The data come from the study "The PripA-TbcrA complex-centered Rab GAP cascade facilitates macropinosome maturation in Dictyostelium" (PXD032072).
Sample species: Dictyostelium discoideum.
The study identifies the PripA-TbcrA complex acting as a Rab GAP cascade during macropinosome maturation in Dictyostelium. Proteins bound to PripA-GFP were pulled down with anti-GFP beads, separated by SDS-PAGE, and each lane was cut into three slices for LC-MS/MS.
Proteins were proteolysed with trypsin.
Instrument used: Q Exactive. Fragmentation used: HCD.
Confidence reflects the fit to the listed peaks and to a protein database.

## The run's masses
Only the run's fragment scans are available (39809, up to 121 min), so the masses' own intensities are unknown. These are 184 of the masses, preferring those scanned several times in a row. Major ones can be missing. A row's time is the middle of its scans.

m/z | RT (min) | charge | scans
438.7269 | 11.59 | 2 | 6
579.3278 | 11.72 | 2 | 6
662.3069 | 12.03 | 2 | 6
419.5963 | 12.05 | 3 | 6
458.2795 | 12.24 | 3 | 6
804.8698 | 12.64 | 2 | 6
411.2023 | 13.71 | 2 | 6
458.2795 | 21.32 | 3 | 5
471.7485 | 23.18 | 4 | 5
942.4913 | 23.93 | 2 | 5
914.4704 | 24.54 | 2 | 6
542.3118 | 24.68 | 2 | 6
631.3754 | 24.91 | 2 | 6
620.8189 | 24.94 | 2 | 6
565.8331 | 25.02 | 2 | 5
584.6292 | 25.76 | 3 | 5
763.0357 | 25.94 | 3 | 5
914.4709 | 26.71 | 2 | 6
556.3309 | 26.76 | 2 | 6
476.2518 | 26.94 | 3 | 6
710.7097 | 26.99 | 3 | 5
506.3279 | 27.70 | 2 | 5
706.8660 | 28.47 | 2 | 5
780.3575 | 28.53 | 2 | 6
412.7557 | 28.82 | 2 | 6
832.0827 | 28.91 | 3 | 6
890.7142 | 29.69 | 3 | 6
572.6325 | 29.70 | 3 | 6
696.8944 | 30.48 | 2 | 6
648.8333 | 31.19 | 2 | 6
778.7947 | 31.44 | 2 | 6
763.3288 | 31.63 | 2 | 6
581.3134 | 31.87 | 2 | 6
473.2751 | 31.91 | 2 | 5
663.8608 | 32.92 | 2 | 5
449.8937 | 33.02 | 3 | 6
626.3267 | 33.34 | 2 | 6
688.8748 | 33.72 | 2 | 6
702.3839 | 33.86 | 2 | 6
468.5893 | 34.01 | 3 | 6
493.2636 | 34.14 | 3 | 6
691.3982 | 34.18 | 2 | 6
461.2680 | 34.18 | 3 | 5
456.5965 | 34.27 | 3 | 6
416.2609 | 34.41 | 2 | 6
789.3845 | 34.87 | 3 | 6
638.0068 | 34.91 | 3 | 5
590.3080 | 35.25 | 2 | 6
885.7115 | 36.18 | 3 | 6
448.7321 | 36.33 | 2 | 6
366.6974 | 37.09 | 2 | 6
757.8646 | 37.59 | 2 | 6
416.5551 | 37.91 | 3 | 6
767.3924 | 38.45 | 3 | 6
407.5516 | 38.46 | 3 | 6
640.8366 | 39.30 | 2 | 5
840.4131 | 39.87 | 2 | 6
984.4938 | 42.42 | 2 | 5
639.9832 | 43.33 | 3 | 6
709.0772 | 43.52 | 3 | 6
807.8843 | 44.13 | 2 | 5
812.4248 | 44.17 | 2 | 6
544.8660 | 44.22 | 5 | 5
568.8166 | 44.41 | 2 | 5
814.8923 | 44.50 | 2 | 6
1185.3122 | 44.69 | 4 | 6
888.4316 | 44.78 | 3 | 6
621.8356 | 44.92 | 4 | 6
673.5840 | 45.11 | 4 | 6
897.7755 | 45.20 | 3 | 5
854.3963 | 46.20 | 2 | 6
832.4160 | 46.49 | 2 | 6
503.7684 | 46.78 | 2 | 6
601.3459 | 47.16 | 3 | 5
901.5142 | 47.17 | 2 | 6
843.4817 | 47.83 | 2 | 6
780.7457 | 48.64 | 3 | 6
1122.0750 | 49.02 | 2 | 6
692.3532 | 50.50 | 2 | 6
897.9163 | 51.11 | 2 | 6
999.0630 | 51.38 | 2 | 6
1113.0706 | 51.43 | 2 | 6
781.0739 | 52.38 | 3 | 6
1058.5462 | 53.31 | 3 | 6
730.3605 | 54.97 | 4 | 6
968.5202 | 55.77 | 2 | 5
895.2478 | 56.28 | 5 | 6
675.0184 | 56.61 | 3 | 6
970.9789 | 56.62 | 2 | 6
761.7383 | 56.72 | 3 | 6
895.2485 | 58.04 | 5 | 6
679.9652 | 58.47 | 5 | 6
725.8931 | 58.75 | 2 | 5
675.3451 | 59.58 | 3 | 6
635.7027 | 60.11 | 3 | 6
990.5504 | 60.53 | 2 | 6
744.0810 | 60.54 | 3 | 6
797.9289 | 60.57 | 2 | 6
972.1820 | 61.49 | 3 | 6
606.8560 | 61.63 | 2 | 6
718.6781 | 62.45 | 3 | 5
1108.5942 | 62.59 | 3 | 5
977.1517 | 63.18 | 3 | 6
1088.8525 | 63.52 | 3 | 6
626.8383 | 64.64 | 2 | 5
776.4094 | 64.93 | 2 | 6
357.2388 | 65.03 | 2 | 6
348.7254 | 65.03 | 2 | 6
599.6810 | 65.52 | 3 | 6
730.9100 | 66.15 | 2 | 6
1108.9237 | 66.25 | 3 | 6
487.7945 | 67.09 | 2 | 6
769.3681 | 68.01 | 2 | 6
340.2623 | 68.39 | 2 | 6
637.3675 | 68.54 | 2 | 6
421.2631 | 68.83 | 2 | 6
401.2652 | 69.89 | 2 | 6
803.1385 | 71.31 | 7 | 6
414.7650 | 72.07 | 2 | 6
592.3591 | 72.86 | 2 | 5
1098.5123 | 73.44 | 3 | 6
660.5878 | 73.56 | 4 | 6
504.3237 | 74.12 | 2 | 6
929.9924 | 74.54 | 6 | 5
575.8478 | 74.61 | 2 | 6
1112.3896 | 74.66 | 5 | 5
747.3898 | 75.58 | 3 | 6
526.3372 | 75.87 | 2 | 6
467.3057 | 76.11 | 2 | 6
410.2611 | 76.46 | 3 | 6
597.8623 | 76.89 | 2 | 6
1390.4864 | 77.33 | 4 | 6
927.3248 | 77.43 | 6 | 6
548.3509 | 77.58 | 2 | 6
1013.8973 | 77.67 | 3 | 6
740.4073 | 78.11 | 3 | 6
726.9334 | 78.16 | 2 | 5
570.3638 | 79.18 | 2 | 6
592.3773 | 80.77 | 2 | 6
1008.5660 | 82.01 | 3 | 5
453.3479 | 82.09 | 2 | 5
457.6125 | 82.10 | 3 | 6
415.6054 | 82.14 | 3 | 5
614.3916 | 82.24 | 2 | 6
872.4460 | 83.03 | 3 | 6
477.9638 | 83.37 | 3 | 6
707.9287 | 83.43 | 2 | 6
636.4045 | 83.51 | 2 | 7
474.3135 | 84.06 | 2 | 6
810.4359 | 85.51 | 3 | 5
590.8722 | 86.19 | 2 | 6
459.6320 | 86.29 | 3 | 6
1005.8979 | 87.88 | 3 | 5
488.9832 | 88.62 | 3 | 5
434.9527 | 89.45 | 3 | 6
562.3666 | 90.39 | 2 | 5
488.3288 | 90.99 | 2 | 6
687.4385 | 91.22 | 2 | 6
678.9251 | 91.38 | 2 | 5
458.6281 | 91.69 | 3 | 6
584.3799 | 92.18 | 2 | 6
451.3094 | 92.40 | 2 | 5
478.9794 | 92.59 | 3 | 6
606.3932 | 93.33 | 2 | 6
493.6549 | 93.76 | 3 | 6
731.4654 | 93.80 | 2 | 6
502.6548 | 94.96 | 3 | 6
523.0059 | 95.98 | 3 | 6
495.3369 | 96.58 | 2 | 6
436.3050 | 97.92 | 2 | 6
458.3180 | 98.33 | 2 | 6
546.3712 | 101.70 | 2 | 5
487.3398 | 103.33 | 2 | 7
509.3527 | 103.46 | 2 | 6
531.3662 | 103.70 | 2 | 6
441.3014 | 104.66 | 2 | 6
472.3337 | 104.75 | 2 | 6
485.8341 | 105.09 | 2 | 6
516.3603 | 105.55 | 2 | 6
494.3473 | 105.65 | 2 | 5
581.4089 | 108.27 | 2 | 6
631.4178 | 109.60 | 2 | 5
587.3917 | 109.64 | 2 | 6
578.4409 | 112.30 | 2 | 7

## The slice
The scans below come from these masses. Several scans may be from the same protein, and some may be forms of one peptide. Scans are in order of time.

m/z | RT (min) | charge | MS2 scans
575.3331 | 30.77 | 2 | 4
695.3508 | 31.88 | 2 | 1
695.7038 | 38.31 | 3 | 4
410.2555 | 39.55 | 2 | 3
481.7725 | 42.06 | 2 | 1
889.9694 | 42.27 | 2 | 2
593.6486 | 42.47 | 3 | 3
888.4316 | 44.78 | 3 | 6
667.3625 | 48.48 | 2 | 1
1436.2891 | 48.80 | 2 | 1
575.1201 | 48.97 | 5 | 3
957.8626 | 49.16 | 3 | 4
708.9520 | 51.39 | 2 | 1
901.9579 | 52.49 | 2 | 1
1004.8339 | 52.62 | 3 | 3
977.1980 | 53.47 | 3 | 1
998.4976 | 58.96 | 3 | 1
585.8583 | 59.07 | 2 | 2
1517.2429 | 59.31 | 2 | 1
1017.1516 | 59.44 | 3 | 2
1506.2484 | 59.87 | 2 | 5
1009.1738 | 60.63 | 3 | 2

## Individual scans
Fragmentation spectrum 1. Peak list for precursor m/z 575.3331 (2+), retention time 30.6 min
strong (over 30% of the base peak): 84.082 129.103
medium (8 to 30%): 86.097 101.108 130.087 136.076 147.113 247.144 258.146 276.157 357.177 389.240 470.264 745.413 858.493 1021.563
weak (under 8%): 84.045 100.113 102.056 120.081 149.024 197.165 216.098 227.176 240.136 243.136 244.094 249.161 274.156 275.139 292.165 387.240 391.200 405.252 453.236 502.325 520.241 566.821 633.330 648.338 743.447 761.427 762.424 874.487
Likeliest peptide: KYINELIEK [0.55]; KYNIELIEK [0.20]
The peaks leave doubt about the order of one residue pair.
From: PH domain-containing protein DDB_G0275795 (DDB_G0275795, Q1ZXL0), if the peptide is right
Interpreted peaks for the leading candidate:
84.082 → immonium K-NH3
129.103 → y1-H2O
86.097 → immonium L/I
858.493 → y7
357.177 → internal INE
147.113 → y1
136.076 → immonium Y
1021.563 → y8
130.087 → y1-NH3
258.146 → y2-H2O
745.413 → y6
276.157 → y2
101.108 → a1
470.264 → internal INEL
389.240 → y3
102.056 → immonium E
520.241 → internal YINE
566.821 → precursor-NH3^2
274.156 → b2-H2O
292.165 → b2
502.325 → y4
405.252 → b3
387.240 → b3-H2O
84.045 → immonium E-H2O
648.338 → b5
761.427 → b6
391.200 → internal YIN
275.139 → b2-NH3

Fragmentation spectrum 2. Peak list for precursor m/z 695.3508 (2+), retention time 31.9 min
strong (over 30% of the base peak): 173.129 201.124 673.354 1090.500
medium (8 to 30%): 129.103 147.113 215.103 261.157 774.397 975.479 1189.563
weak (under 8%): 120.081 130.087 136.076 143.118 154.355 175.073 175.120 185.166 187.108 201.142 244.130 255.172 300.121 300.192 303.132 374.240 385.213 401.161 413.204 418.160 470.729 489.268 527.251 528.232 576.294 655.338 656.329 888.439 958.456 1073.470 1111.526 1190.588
Likeliest peptide: SLVDSNTPSDLNK [0.99]
From: PH domain-containing protein DDB_G0275795 (DDB_G0275795, Q1ZXL0)
Interpreted peaks:
173.129 → a2
201.124 → b2
673.354 → y6
1090.500 → y10
129.103 → y1-H2O
975.479 → y9
774.397 → y7
261.157 → y2
1189.563 → y11
215.103 → internal VD
147.113 → y1
888.439 → y8
1073.470 → y10-NH3
374.240 → y3
300.121 → internal PSD
489.268 → y4
300.192 → b3
130.087 → y1-NH3
413.204 → internal PSDL
656.329 → y6-NH3
418.160 → internal DSNT
244.130 → y2-NH3
527.251 → internal PSDLN
655.338 → y6-H2O
1111.526 → b11-H2O
958.456 → y9-NH3
187.108 → internal VD-CO
576.294 → y5
303.132 → internal SNT

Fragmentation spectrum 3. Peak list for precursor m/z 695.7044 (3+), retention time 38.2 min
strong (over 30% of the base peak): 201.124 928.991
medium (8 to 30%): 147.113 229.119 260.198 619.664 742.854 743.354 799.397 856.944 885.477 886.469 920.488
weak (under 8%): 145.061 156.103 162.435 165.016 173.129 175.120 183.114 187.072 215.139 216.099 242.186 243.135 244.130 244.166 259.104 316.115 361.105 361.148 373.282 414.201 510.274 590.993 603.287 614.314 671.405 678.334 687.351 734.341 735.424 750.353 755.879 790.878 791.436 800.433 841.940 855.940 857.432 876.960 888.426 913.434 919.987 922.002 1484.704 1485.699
Likeliest peptide: DLSGNEE[+14.0157]SKRPENLEILK [0.15]; DLSGNEESKRPE[+14.0157]NLEILK [0.10]; DLSGNEESKRPENLE[+14.0157]ILK [0.10]
The peaks do not settle the modification site.
From: PH domain-containing protein DDB_G0275795 (DDB_G0275795, Q1ZXL0), if the peptide is right
Interpreted peaks for the leading candidate:
201.124 → a2
928.991 → y16^2
229.119 → b2
885.477 → y15^2
619.664 → y16^3
260.198 → y2
147.113 → y1
876.960 → y15-NH3^2
919.987 → y16-H2O^2
735.424 → y12^2
373.282 → y3
791.436 → y13-NH3^2
243.135 → internal LE
242.186 → y2-H2O
215.139 → internal LE-CO
259.104 → internal SGN
145.061 → internal SG

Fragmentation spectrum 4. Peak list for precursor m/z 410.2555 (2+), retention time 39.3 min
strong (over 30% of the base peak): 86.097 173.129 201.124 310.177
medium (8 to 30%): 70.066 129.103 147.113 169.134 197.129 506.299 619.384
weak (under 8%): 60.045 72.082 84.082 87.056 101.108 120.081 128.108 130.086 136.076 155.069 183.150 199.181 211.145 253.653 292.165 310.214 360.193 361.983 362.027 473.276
Likeliest peptide: SLLPVYK [0.90]
From: PH domain-containing protein DDB_G0275795 (DDB_G0275795, Q1ZXL0)
Interpreted peaks:
173.129 → a2
86.097 → immonium L/I
201.124 → b2
310.177 → y2
506.299 → y4
197.129 → internal PV
70.066 → immonium P
147.113 → y1
619.384 → y5
129.103 → y1-H2O
169.134 → internal PV-CO
211.145 → internal LP
72.082 → immonium V
60.045 → a1
84.082 → immonium K-NH3
360.193 → internal PVY
253.653 → y4^2
310.214 → internal LPV
136.076 → immonium Y
292.165 → y2-H2O
183.150 → internal LP-CO
130.086 → y1-NH3
473.276 → internal LPVY
101.108 → immonium K

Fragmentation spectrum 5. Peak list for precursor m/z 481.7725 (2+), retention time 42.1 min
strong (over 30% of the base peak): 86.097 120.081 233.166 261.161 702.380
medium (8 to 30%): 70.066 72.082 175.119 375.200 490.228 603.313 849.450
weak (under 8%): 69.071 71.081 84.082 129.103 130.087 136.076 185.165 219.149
Likeliest peptide: IFVLDAER [0.99]
From: RabGAP/TBC domain-containing protein (DDB_G0290597, Q54FT8)
Interpreted peaks:
86.097 → immonium L/I
120.081 → immonium F
233.166 → a2
702.380 → y6
261.161 → b2
603.313 → y5
72.082 → immonium V
375.200 → y3
175.119 → y1
849.450 → y7
490.228 → y4

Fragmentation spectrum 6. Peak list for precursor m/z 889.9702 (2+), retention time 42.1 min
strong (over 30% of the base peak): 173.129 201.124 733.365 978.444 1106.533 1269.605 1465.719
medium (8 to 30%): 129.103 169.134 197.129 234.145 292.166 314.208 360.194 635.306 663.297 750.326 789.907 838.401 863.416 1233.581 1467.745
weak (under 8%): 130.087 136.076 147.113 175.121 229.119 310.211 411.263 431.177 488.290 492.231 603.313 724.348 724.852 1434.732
Compared with scan 4, this peptide measures about 959.43 Da heavier. Shared peaks include scan 4's b2 and y1. Shifted by that mass, divided by the ion's charge: scan 4's y2 to 1269.605 (y11 here), y4 to 1465.719 (y13 here), y4^2 to 733.365 (y13^2 here).
Likeliest peptide: SLLPVYKDLSGNEESK [0.99]
From: PH domain-containing protein DDB_G0275795 (DDB_G0275795, Q1ZXL0)
Interpreted peaks:
733.365 → y13^2
201.124 → b2
1465.719 → y13
978.444 → y9
173.129 → a2
1106.533 → y10
1269.605 → y11
234.145 → y2
169.134 → internal PV-CO
129.103 → y1-H2O
197.129 → internal PV
789.907 → y14^2
863.416 → y8
750.326 → y7
635.306 → y11^2
663.297 → y6
314.208 → b3
360.194 → internal PVY
292.166 → internal YK
488.290 → internal PVYK
724.852 → y13-NH3^2
147.113 → y1
492.231 → y4
136.076 → immonium Y
603.313 → internal PVYKD
229.119 → internal DL
411.263 → b4
310.211 → internal LPV
130.087 → y1-NH3

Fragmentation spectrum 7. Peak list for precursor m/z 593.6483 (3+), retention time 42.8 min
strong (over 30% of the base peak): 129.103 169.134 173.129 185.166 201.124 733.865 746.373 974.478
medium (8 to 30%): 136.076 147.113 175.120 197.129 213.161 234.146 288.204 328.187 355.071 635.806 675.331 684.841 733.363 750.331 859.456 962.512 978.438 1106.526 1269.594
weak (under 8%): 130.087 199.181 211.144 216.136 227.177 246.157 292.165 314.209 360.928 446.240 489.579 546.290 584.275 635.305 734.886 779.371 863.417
Same neutral mass as scan 6, at another charge. Shared peaks include that scan's y2, y7, y8, y9, y10, y11, y11^2 and y13^2.
Likeliest peptide: SLLPVYKDLSGNEESK [0.99]
From: PH domain-containing protein DDB_G0275795 (DDB_G0275795, Q1ZXL0)
Interpreted peaks:
173.129 → a2
201.124 → b2
733.865 → y13^2+i
129.103 → y1-H2O
978.438 → y9
733.363 → y13^2
1106.526 → y10
750.331 → y7
234.146 → y2
684.841 → y12^2
136.076 → immonium Y
1269.594 → y11
147.113 → y1
863.417 → y8
635.305 → y11^2
130.087 → y1-NH3
314.209 → b3
216.136 → y2-H2O
Likely also present: LVDLAEEEIR (2+), giving y1 175.120, b2 213.161, y2 288.204, b3 328.187, y4 546.290, y5 675.331, y6 746.373, y7 859.456, y8 974.478

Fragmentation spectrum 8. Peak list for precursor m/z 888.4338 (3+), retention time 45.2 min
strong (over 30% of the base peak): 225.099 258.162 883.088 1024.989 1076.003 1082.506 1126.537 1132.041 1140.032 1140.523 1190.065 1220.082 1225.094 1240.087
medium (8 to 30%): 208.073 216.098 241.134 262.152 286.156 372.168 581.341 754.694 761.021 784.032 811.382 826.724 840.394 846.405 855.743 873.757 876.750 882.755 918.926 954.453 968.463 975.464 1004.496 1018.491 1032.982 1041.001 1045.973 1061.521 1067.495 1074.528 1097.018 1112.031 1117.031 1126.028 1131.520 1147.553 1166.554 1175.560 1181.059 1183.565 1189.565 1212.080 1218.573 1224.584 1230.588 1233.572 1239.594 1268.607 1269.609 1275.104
Likeliest peptide: none found

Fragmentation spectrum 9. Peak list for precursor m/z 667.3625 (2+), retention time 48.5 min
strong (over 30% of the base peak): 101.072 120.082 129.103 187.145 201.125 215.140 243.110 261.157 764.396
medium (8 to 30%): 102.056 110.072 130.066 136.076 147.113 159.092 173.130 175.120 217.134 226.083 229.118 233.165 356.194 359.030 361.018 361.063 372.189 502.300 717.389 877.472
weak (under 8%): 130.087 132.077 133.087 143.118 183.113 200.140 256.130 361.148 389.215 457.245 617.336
Likeliest peptide: TLNQIFDIQNK [0.99]
From: Putative uncharacterized transmembrane protein DDB_G0281105 (DDB_G0281105, Q54UF5)
Interpreted peaks:
187.145 → a2
129.103 → y1-H2O
201.125 → internal DI-CO
120.082 → immonium F
764.396 → y6
261.157 → y2
215.140 → b2
243.110 → internal NQ
101.072 → immonium Q
147.113 → y1
502.300 → y4
372.189 → y3-NH3
877.472 → y7
229.118 → internal DI
717.389 → b6
356.194 → internal LNQ
130.087 → y1-NH3
457.245 → b4
389.215 → y3

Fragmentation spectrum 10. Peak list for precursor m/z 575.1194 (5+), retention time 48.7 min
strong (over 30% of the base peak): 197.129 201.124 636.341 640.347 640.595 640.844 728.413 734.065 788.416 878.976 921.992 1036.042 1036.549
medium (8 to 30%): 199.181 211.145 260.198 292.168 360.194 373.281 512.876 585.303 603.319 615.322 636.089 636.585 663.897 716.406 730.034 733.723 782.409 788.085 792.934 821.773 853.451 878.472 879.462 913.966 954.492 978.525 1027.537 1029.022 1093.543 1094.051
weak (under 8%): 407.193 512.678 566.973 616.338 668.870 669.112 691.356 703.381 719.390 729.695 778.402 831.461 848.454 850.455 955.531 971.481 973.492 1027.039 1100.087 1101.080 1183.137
Likeliest peptide: SLLPVYKDLSGNEESKRPENLEILK [0.99]
From: PH domain-containing protein DDB_G0275795 (DDB_G0275795, Q1ZXL0)
Interpreted peaks:
201.124 → b2
1036.549 → y18^2+i
788.416 → y20^3+i
878.976 → y15^2+i
1036.042 → y18^2
921.992 → y16^2
728.413 → y12^2
663.897 → y11^2
788.085 → y20^3
792.934 → y13^2
260.198 → y2
878.472 → y15^2
978.525 → y17^2
603.319 → internal PVYKD
1027.537 → y18-NH3^2
853.451 → y22^3
733.723 → y19^3
360.194 → internal PVY
373.281 → y3
566.973 → y14^3
407.193 → internal YKD
1100.087 → y19^2
1027.039 → y18-H2O^2

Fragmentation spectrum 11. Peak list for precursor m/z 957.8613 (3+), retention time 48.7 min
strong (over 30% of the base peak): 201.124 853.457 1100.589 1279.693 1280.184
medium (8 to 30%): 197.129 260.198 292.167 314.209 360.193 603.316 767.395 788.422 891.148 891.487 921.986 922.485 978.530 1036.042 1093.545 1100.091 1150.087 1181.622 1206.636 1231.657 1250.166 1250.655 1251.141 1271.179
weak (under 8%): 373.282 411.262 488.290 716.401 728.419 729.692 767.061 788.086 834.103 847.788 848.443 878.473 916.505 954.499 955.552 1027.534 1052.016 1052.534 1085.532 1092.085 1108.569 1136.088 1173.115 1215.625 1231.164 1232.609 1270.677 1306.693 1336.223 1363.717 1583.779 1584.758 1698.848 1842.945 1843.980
The same neutral mass as scan 10, at another charge and at about the same time. Recurring here: scan 10's y3, y12^2, y15^2, y16^2, y17^2, y18^2, y19^2 and y22^3.
Likeliest peptide: SLLPVYKDLSGNEESKRPENLEILK [0.99]
From: PH domain-containing protein DDB_G0275795 (DDB_G0275795, Q1ZXL0)
Interpreted peaks:
1280.184 → y22^2+i
853.457 → y22^3
1279.693 → y22^2
201.124 → b2
1100.589 → y19^2+i
1181.622 → y20^2
1036.042 → y18^2
1100.091 → y19^2
891.487 → y23^3+i
260.198 → y2
922.485 → y16^2+i
978.530 → y17^2
1231.657 → y21^2+i
360.193 → internal PVY
314.209 → b3
921.986 → y16^2
1271.179 → y22-NH3^2
891.148 → y23^3
603.316 → internal PVYKD
488.290 → internal PVYK
373.282 → y3
1027.534 → y18-NH3^2
1231.164 → y21^2
1306.693 → b23^2
1173.115 → y20-NH3^2
955.552 → y8
716.401 → internal PVYKDL
878.473 → y15^2
411.262 → b4
728.419 → y12^2
1270.677 → b12-NH3
1336.223 → y23^2

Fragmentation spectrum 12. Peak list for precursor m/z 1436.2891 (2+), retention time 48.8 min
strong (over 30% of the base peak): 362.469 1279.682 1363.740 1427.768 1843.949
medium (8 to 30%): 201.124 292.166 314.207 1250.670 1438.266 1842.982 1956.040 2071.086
Same neutral mass as scan 11, in a different charge state and at about the same time. Shared peaks include that scan's b2, b3 and y22^2.
Likeliest peptide: SLLPVYKDLSGNEESKRPENLEILK [0.60]
From: PH domain-containing protein DDB_G0275795 (DDB_G0275795, Q1ZXL0), if the peptide is right
Interpreted peaks:
1427.768 → precursor-NH3^2
1279.682 → y22^2
1956.040 → y17
2071.086 → y18
1842.982 → y16
201.124 → b2
292.166 → internal YK
314.207 → b3

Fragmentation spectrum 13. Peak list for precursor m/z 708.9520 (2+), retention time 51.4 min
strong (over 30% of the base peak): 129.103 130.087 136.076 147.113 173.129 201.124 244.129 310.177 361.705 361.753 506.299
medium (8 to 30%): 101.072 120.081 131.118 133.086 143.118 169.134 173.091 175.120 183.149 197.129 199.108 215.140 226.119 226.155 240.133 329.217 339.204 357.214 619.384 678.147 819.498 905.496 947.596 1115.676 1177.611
Relative to scan 4, the neutral mass is about 597.39 Da heavier. The peaks in common include that scan's y1, y2, y4 and y5.
Likeliest peptide: AATILKSLLPVYK [0.99]
From: PH domain-containing protein DDB_G0275795 (DDB_G0275795, Q1ZXL0)
Interpreted peaks:
129.103 → y1-H2O
173.129 → internal SL-CO
136.076 → immonium Y
506.299 → y4
147.113 → y1
244.129 → b3
310.177 → y2
201.124 → internal SL
130.087 → y1-NH3
197.129 → internal PV
357.214 → b4
226.119 → b3-H2O
947.596 → y8
169.134 → internal PV-CO
339.204 → b4-H2O
819.498 → y7
215.140 → internal TI
329.217 → a4
619.384 → y5
173.091 → internal AT

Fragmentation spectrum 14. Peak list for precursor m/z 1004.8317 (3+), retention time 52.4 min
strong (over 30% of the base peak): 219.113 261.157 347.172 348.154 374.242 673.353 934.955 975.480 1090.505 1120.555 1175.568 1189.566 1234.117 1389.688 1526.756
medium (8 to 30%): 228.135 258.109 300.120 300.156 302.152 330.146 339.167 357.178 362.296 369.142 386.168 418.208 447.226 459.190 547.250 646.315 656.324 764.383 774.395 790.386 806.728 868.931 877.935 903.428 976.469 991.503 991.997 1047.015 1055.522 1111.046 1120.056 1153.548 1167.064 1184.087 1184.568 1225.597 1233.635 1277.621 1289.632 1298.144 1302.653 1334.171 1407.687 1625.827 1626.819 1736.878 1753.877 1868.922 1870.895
Likeliest peptide: AQFAEVQEQLNQ[+0.9840]VHSLVDSNTPSDLNK [0.50]; AQFAEVQEQLN[+0.9840]QVHSLVDSNTPSDLNK [0.45]
The peaks do not settle the modification site.
From: PH domain-containing protein DDB_G0275795 (DDB_G0275795, Q1ZXL0)
Interpreted peaks for the leading candidate:
673.353 → y6
347.172 → b3
975.480 → y9
1090.505 → y10
1389.688 → y13
1175.568 → y21-NH3^2
219.113 → internal FA
261.157 → y2
374.242 → y3
1120.555 → b20^2+i
1189.566 → y11
1526.756 → y14
934.955 → y17^2
1868.922 → y17
547.250 → b5
1120.056 → b20^2
774.395 → y7
646.315 → b6
300.120 → internal PSD
447.226 → internal FAEV
1626.819 → y15+i
418.208 → b4
330.146 → b3-NH3
357.178 → internal EVQ
991.997 → y18^2+i
386.168 → internal QEQ
1184.087 → y21^2
1047.015 → y19-NH3^2
1302.653 → y12
228.135 → internal VQ
1298.144 → y23^2
258.109 → internal QE
1055.522 → y19^2
656.324 → y6-NH3
1111.046 → b20-H2O^2
991.503 → y18^2
903.428 → b8
868.931 → y16-H2O^2
877.935 → y16^2
1625.827 → y15
1289.632 → y23-NH3^2
300.156 → internal AEV
339.167 → internal EVQ-H2O
1736.878 → y16-H2O

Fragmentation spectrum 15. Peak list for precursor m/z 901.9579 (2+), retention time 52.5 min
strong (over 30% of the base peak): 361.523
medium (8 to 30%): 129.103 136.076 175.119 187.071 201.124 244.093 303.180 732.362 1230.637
Likeliest peptide: DAGVETSALNISNLDQR [0.90]
From: Fimbrin (fimA, P54680)
Interpreted peaks:
303.180 → y2
1230.637 → y11
175.119 → y1
732.362 → y6
201.124 → internal IS
244.093 → b3
187.071 → b2

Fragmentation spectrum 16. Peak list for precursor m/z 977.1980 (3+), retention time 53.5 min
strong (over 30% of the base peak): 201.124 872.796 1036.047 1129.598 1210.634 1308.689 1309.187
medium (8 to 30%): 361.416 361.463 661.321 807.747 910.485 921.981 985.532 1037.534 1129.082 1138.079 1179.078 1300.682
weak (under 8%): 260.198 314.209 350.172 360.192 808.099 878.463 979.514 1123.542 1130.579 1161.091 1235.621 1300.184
Likeliest peptide: SLLPVYK[+58.0055]DLSGNEESKRPENLEILK [0.40]
From: PH domain-containing protein DDB_G0275795 (DDB_G0275795, Q1ZXL0), if the peptide is right
Interpreted peaks:
1309.187 → y22^2+i
872.796 → y22^3
201.124 → b2
1308.689 → y22^2
1036.047 → y18^2
1210.634 → y20^2
1129.082 → y19^2
921.981 → y16^2
1300.682 → y22-NH3^2+i
661.321 → internal PVYK[+58.0055]D
910.485 → y23^3
314.209 → b3
260.198 → y2
360.192 → internal PVY
979.514 → b17-NH3^2
1300.184 → y22-NH3^2
878.463 → y15^2

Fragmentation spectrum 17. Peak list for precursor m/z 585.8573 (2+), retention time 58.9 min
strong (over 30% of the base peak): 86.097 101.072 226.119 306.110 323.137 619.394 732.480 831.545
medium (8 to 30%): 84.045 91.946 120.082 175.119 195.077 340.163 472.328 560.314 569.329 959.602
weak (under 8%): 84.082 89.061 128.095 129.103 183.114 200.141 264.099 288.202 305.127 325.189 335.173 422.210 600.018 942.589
Likeliest peptide: NPQVIFAILR [0.99]
From: RabGAP/TBC domain-containing protein (DDB_G0290597, Q54FT8)
Interpreted peaks:
732.480 → y6
86.097 → immonium L/I
831.545 → y7
619.394 → y5
101.072 → immonium Q
226.119 → internal PQ
323.137 → b3-NH3
340.163 → b3
959.602 → y8
175.119 → y1
472.328 → y4
195.077 → b2-NH3
84.045 → immonium Q-NH3
120.082 → immonium F
325.189 → internal PQV
942.589 → y8-NH3
288.202 → y2
422.210 → b4-NH3

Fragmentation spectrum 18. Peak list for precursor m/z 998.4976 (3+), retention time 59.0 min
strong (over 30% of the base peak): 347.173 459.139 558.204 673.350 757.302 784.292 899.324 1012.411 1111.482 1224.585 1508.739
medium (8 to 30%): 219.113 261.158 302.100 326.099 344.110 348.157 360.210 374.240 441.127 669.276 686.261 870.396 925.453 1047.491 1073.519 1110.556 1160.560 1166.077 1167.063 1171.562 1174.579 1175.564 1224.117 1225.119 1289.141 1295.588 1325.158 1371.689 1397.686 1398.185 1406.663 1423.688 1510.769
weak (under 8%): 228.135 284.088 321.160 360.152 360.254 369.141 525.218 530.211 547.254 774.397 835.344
Likeliest peptide: AQFAEVQEQLNQVHSLVD[-18.0106]SNTPSDLNK [0.35]
From: PH domain-containing protein DDB_G0275795 (DDB_G0275795, Q1ZXL0), if the peptide is right
Interpreted peaks:
347.173 → b3
673.350 → y6
1508.739 → y14
1166.077 → y21-NH3^2
1398.185 → y25^2+i
348.157 → internal FAE
925.453 → y17^2
1371.689 → y13
1171.562 → y11
1174.579 → y21^2
1110.556 → b20^2
1397.686 → y25^2
1224.117 → y22^2
261.158 → y2
374.240 → y3
774.397 → y7
547.254 → b5

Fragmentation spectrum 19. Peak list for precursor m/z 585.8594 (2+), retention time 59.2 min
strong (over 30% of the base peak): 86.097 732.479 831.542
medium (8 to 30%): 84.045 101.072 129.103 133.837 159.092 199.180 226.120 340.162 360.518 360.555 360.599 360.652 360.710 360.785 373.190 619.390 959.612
Same precursor as scan 17 and at about the same time. Recurring here: that scan's b3, y5, y6, y7 and y8.
Likeliest peptide: NPQVIFAILR [0.90]
From: RabGAP/TBC domain-containing protein (DDB_G0290597, Q54FT8)
Interpreted peaks:
86.097 → immonium L/I
732.479 → y6
831.542 → y7
84.045 → immonium Q-NH3
619.390 → y5
340.162 → b3
959.612 → y8
101.072 → immonium Q
226.120 → internal PQ

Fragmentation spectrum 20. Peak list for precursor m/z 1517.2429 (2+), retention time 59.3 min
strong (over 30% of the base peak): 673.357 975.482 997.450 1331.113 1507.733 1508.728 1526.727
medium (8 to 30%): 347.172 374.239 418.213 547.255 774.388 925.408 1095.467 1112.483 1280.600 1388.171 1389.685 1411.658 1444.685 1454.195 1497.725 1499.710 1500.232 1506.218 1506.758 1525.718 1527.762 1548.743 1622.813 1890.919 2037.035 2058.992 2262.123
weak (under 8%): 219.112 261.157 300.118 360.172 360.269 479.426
Likeliest peptide: AQFAEVQEQLNQVHSLVDSNTPSDLNK with a sodium ion in place of a proton (+21.982 Da); the site is not settled [0.40]
From: PH domain-containing protein DDB_G0275795 (DDB_G0275795, Q1ZXL0), if the peptide is right
Interpreted peaks:
1508.728 → precursor-NH3^2
673.357 → y6
975.482 → y9
1526.727 → y14
1507.733 → b13
2058.992 → b18
774.388 → b7
347.172 → b3
1280.600 → b11
1389.685 → y13
925.408 → b8
374.239 → y3
547.255 → b5
418.213 → b4
261.157 → y2
219.112 → internal FA

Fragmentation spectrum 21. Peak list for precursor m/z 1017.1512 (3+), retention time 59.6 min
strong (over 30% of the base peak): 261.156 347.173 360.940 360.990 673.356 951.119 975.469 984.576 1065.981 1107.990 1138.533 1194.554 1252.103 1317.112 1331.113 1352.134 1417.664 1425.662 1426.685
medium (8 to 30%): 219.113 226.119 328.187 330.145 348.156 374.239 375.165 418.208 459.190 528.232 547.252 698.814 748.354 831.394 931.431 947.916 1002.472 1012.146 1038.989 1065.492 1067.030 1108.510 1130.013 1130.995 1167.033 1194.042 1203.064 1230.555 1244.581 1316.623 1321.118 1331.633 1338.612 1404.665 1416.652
Likeliest peptide: AQFAEVQEQLNQVHSLVDSNTPSDLNK and a calcium ion in place of two protons (+37.947 Da), position not fixed by the fragments [0.40]
From: PH domain-containing protein DDB_G0275795 (DDB_G0275795, Q1ZXL0), if the peptide is right
Interpreted peaks:
347.173 → b3
1425.662 → y25^2
673.356 → y6
261.156 → y2
1194.554 → y21-NH3^2+i
1252.103 → y22^2
1138.533 → b20^2
1352.134 → y24^2
975.469 → y9
1338.612 → b24^2
1316.623 → y23^2
1130.013 → b20-NH3^2
1416.652 → y25-H2O^2
330.145 → b3-NH3
547.252 → b5
348.156 → internal FAE
1194.042 → y21-NH3^2
374.239 → y3
418.208 → b4
328.187 → internal LVD

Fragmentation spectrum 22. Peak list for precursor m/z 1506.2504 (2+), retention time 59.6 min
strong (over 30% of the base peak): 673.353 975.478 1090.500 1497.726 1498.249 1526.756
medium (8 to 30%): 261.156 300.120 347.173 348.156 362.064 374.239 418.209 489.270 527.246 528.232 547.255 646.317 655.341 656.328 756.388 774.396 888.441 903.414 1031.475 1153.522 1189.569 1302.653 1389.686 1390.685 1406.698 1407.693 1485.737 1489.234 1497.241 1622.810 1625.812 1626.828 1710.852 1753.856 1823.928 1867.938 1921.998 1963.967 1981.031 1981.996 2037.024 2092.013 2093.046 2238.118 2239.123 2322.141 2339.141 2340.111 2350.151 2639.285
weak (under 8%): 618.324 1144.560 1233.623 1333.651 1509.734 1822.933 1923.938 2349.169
Compared with scan 2, the neutral mass is about 1621.80 Da heavier. The peaks in common include scan 2's y3, y4, y6, y7, y8, y9, y10 and y11. Shifted by that mass: scan 2's b2 to 1822.933 (b16 here), b3 to 1921.998 (b17 here).
Likeliest peptide: AQFAEVQEQLNQVHSLVDSNTPSDLNK [0.99]
From: PH domain-containing protein DDB_G0275795 (DDB_G0275795, Q1ZXL0)
Interpreted peaks:
673.353 → y6
975.478 → y9
1526.756 → y14
1497.726 → precursor-NH3^2
1090.500 → y10
774.396 → y7
347.173 → b3
2239.123 → b20+i
1390.685 → y13+i
547.255 → b5
374.239 → y3
1389.686 → y13
2037.024 → b18
646.317 → b6
1867.938 → y17
1189.569 → y11
1622.810 → b14
903.414 → b8
2322.141 → b21-NH3
1921.998 → b17
2238.118 → b20
1485.737 → b13
1626.828 → y15+i
1497.241 → precursor-H2O^2
348.156 → internal FAE
300.120 → internal PSD
261.156 → y2
1302.653 → y12
1625.812 → y15
2339.141 → b21
489.270 → y4
888.441 → y8
1963.967 → y18-NH3
418.209 → b4
1031.475 → b9
656.328 → y6-NH3
527.246 → internal PSDLN
655.341 → y6-H2O
1406.698 → y25^2
1981.031 → y18
756.388 → y7-H2O
2092.013 → y19-NH3
1753.856 → y16
2349.169 → y21-NH3
1144.560 → b10
1509.734 → y14-NH3
1822.933 → b16
618.324 → a6

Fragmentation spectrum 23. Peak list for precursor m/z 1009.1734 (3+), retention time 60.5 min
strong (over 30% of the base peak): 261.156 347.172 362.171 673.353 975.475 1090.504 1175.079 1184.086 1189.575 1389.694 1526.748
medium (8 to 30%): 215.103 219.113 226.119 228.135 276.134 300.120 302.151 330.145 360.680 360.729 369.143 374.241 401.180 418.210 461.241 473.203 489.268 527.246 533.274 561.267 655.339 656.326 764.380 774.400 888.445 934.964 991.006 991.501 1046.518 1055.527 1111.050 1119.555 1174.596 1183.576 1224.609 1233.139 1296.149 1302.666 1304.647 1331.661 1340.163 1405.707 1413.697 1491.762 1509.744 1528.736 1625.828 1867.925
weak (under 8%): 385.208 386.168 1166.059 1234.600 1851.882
Relative to scan 22, the neutral mass is about 14.01 Da heavier. Shared peaks include that scan's y9, y10, y11, y12, y13, y14, y15 and y17. Moved by the same mass, divided by the ion's charge: that scan's b5 to 561.267, y25^2 to 1413.697.
Likeliest peptide: AQFAE[+14.0157]VQEQLNQVHSLVDSNTPSDLNK [0.90]
From: PH domain-containing protein DDB_G0275795 (DDB_G0275795, Q1ZXL0)
Interpreted peaks:
673.353 → y6
347.172 → b3
362.171 → internal FAE[+14.0157]
1526.748 → y14
975.475 → y9
1389.694 → y13
1175.079 → y21-NH3^2
1184.086 → y21^2+i
1090.504 → y10
261.156 → y2
1189.575 → y11
374.241 → y3
1304.647 → y23^2
774.400 → y7
418.210 → b4
991.501 → y18^2+i
1119.555 → y20^2
1183.576 → y21^2
300.120 → internal PSD
1046.518 → y19-NH3^2
656.326 → y6-NH3
1413.697 → y25^2
561.267 → b5
1340.163 → y24^2
1302.666 → y12
228.135 → internal VQ
215.103 → internal AE[+14.0157]
1867.925 → y17
1111.050 → y20-NH3^2
527.246 → internal PSDLN
401.180 → b4-NH3
1625.828 → y15
991.006 → y18^2
655.339 → y6-H2O
461.241 → internal FAE[+14.0157]V
533.274 → a5
330.145 → b3-NH3
219.113 → internal FA
489.268 → y4
888.445 → y8
1331.661 → y24-NH3^2
1224.609 → y22-NH3^2
276.134 → internal QF
1296.149 → y23-NH3^2
386.168 → internal QEQ

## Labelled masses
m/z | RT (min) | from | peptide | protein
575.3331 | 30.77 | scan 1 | KYINELIEK (uncertain) | DDB_G0275795, if the peptide is right
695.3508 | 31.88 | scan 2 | SLVDSNTPSDLNK | DDB_G0275795
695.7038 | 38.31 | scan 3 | DLSGNEE[+14.0157]SKRPENLEILK (only a guess) | DDB_G0275795, if the peptide is right
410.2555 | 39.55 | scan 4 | SLLPVYK | DDB_G0275795
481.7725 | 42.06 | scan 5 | IFVLDAER | RabGAP/TBC domain-containing protein (Q54FT8)
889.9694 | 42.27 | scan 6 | SLLPVYKDLSGNEESK | DDB_G0275795
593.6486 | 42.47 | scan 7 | SLLPVYKDLSGNEESK | DDB_G0275795
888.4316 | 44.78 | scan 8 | unlabelled | -
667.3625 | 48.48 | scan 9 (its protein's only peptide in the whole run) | TLNQIFDIQNK | DDB_G0281105 (rests on one peptide)
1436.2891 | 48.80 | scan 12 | SLLPVYKDLSGNEESKRPENLEILK (uncertain) | DDB_G0275795, if the peptide is right
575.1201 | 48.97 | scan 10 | SLLPVYKDLSGNEESKRPENLEILK | DDB_G0275795
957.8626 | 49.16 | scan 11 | SLLPVYKDLSGNEESKRPENLEILK | DDB_G0275795
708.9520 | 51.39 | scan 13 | AATILKSLLPVYK | DDB_G0275795
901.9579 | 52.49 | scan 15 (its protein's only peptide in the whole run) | DAGVETSALNISNLDQR | fimA (rests on one peptide)
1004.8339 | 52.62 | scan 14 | AQFAEVQEQLNQ[+0.9840]VHSLVDSNTPSDLNK (site uncertain) | DDB_G0275795
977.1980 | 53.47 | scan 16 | SLLPVYK[+58.0055]DLSGNEESKRPENLEILK (only a guess) | DDB_G0275795, if the peptide is right
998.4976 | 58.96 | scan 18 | AQFAEVQEQLNQVHSLVD[-18.0106]SNTPSDLNK (only a guess) | DDB_G0275795, if the peptide is right
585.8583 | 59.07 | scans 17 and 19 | NPQVIFAILR | RabGAP/TBC domain-containing protein (Q54FT8)
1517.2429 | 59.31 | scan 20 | AQFAEVQEQLNQVHSLVDSNTPSDLNK plus a sodium ion in place of a proton (+21.982 Da), site not determined (only a guess) | DDB_G0275795, if the peptide is right
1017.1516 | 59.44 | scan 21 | AQFAEVQEQLNQVHSLVDSNTPSDLNK with a calcium ion in place of two protons (+37.947 Da) (unlocalised) (only a guess) | DDB_G0275795, if the peptide is right
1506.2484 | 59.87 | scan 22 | AQFAEVQEQLNQVHSLVDSNTPSDLNK | DDB_G0275795
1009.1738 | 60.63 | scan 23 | AQFAE[+14.0157]VQEQLNQVHSLVDSNTPSDLNK | DDB_G0275795

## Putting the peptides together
- Scans 2, 4, 6, 7, 10, 11, 13, 14, 22 and 23: 6 peptides of PH domain-containing protein DDB_G0275795 (DDB_G0275795, Q1ZXL0). These scans cover residues 6-63 of its 808 residues. Scans 1, 3, 12, 16, 18, 20 and 21 may belong here too.
- Scans 5, 17 and 19: 2 peptides of RabGAP/TBC domain-containing protein (DDB_G0290597, Q54FT8). These scans cover residues 63-70 and 222-231 of its 370 residues.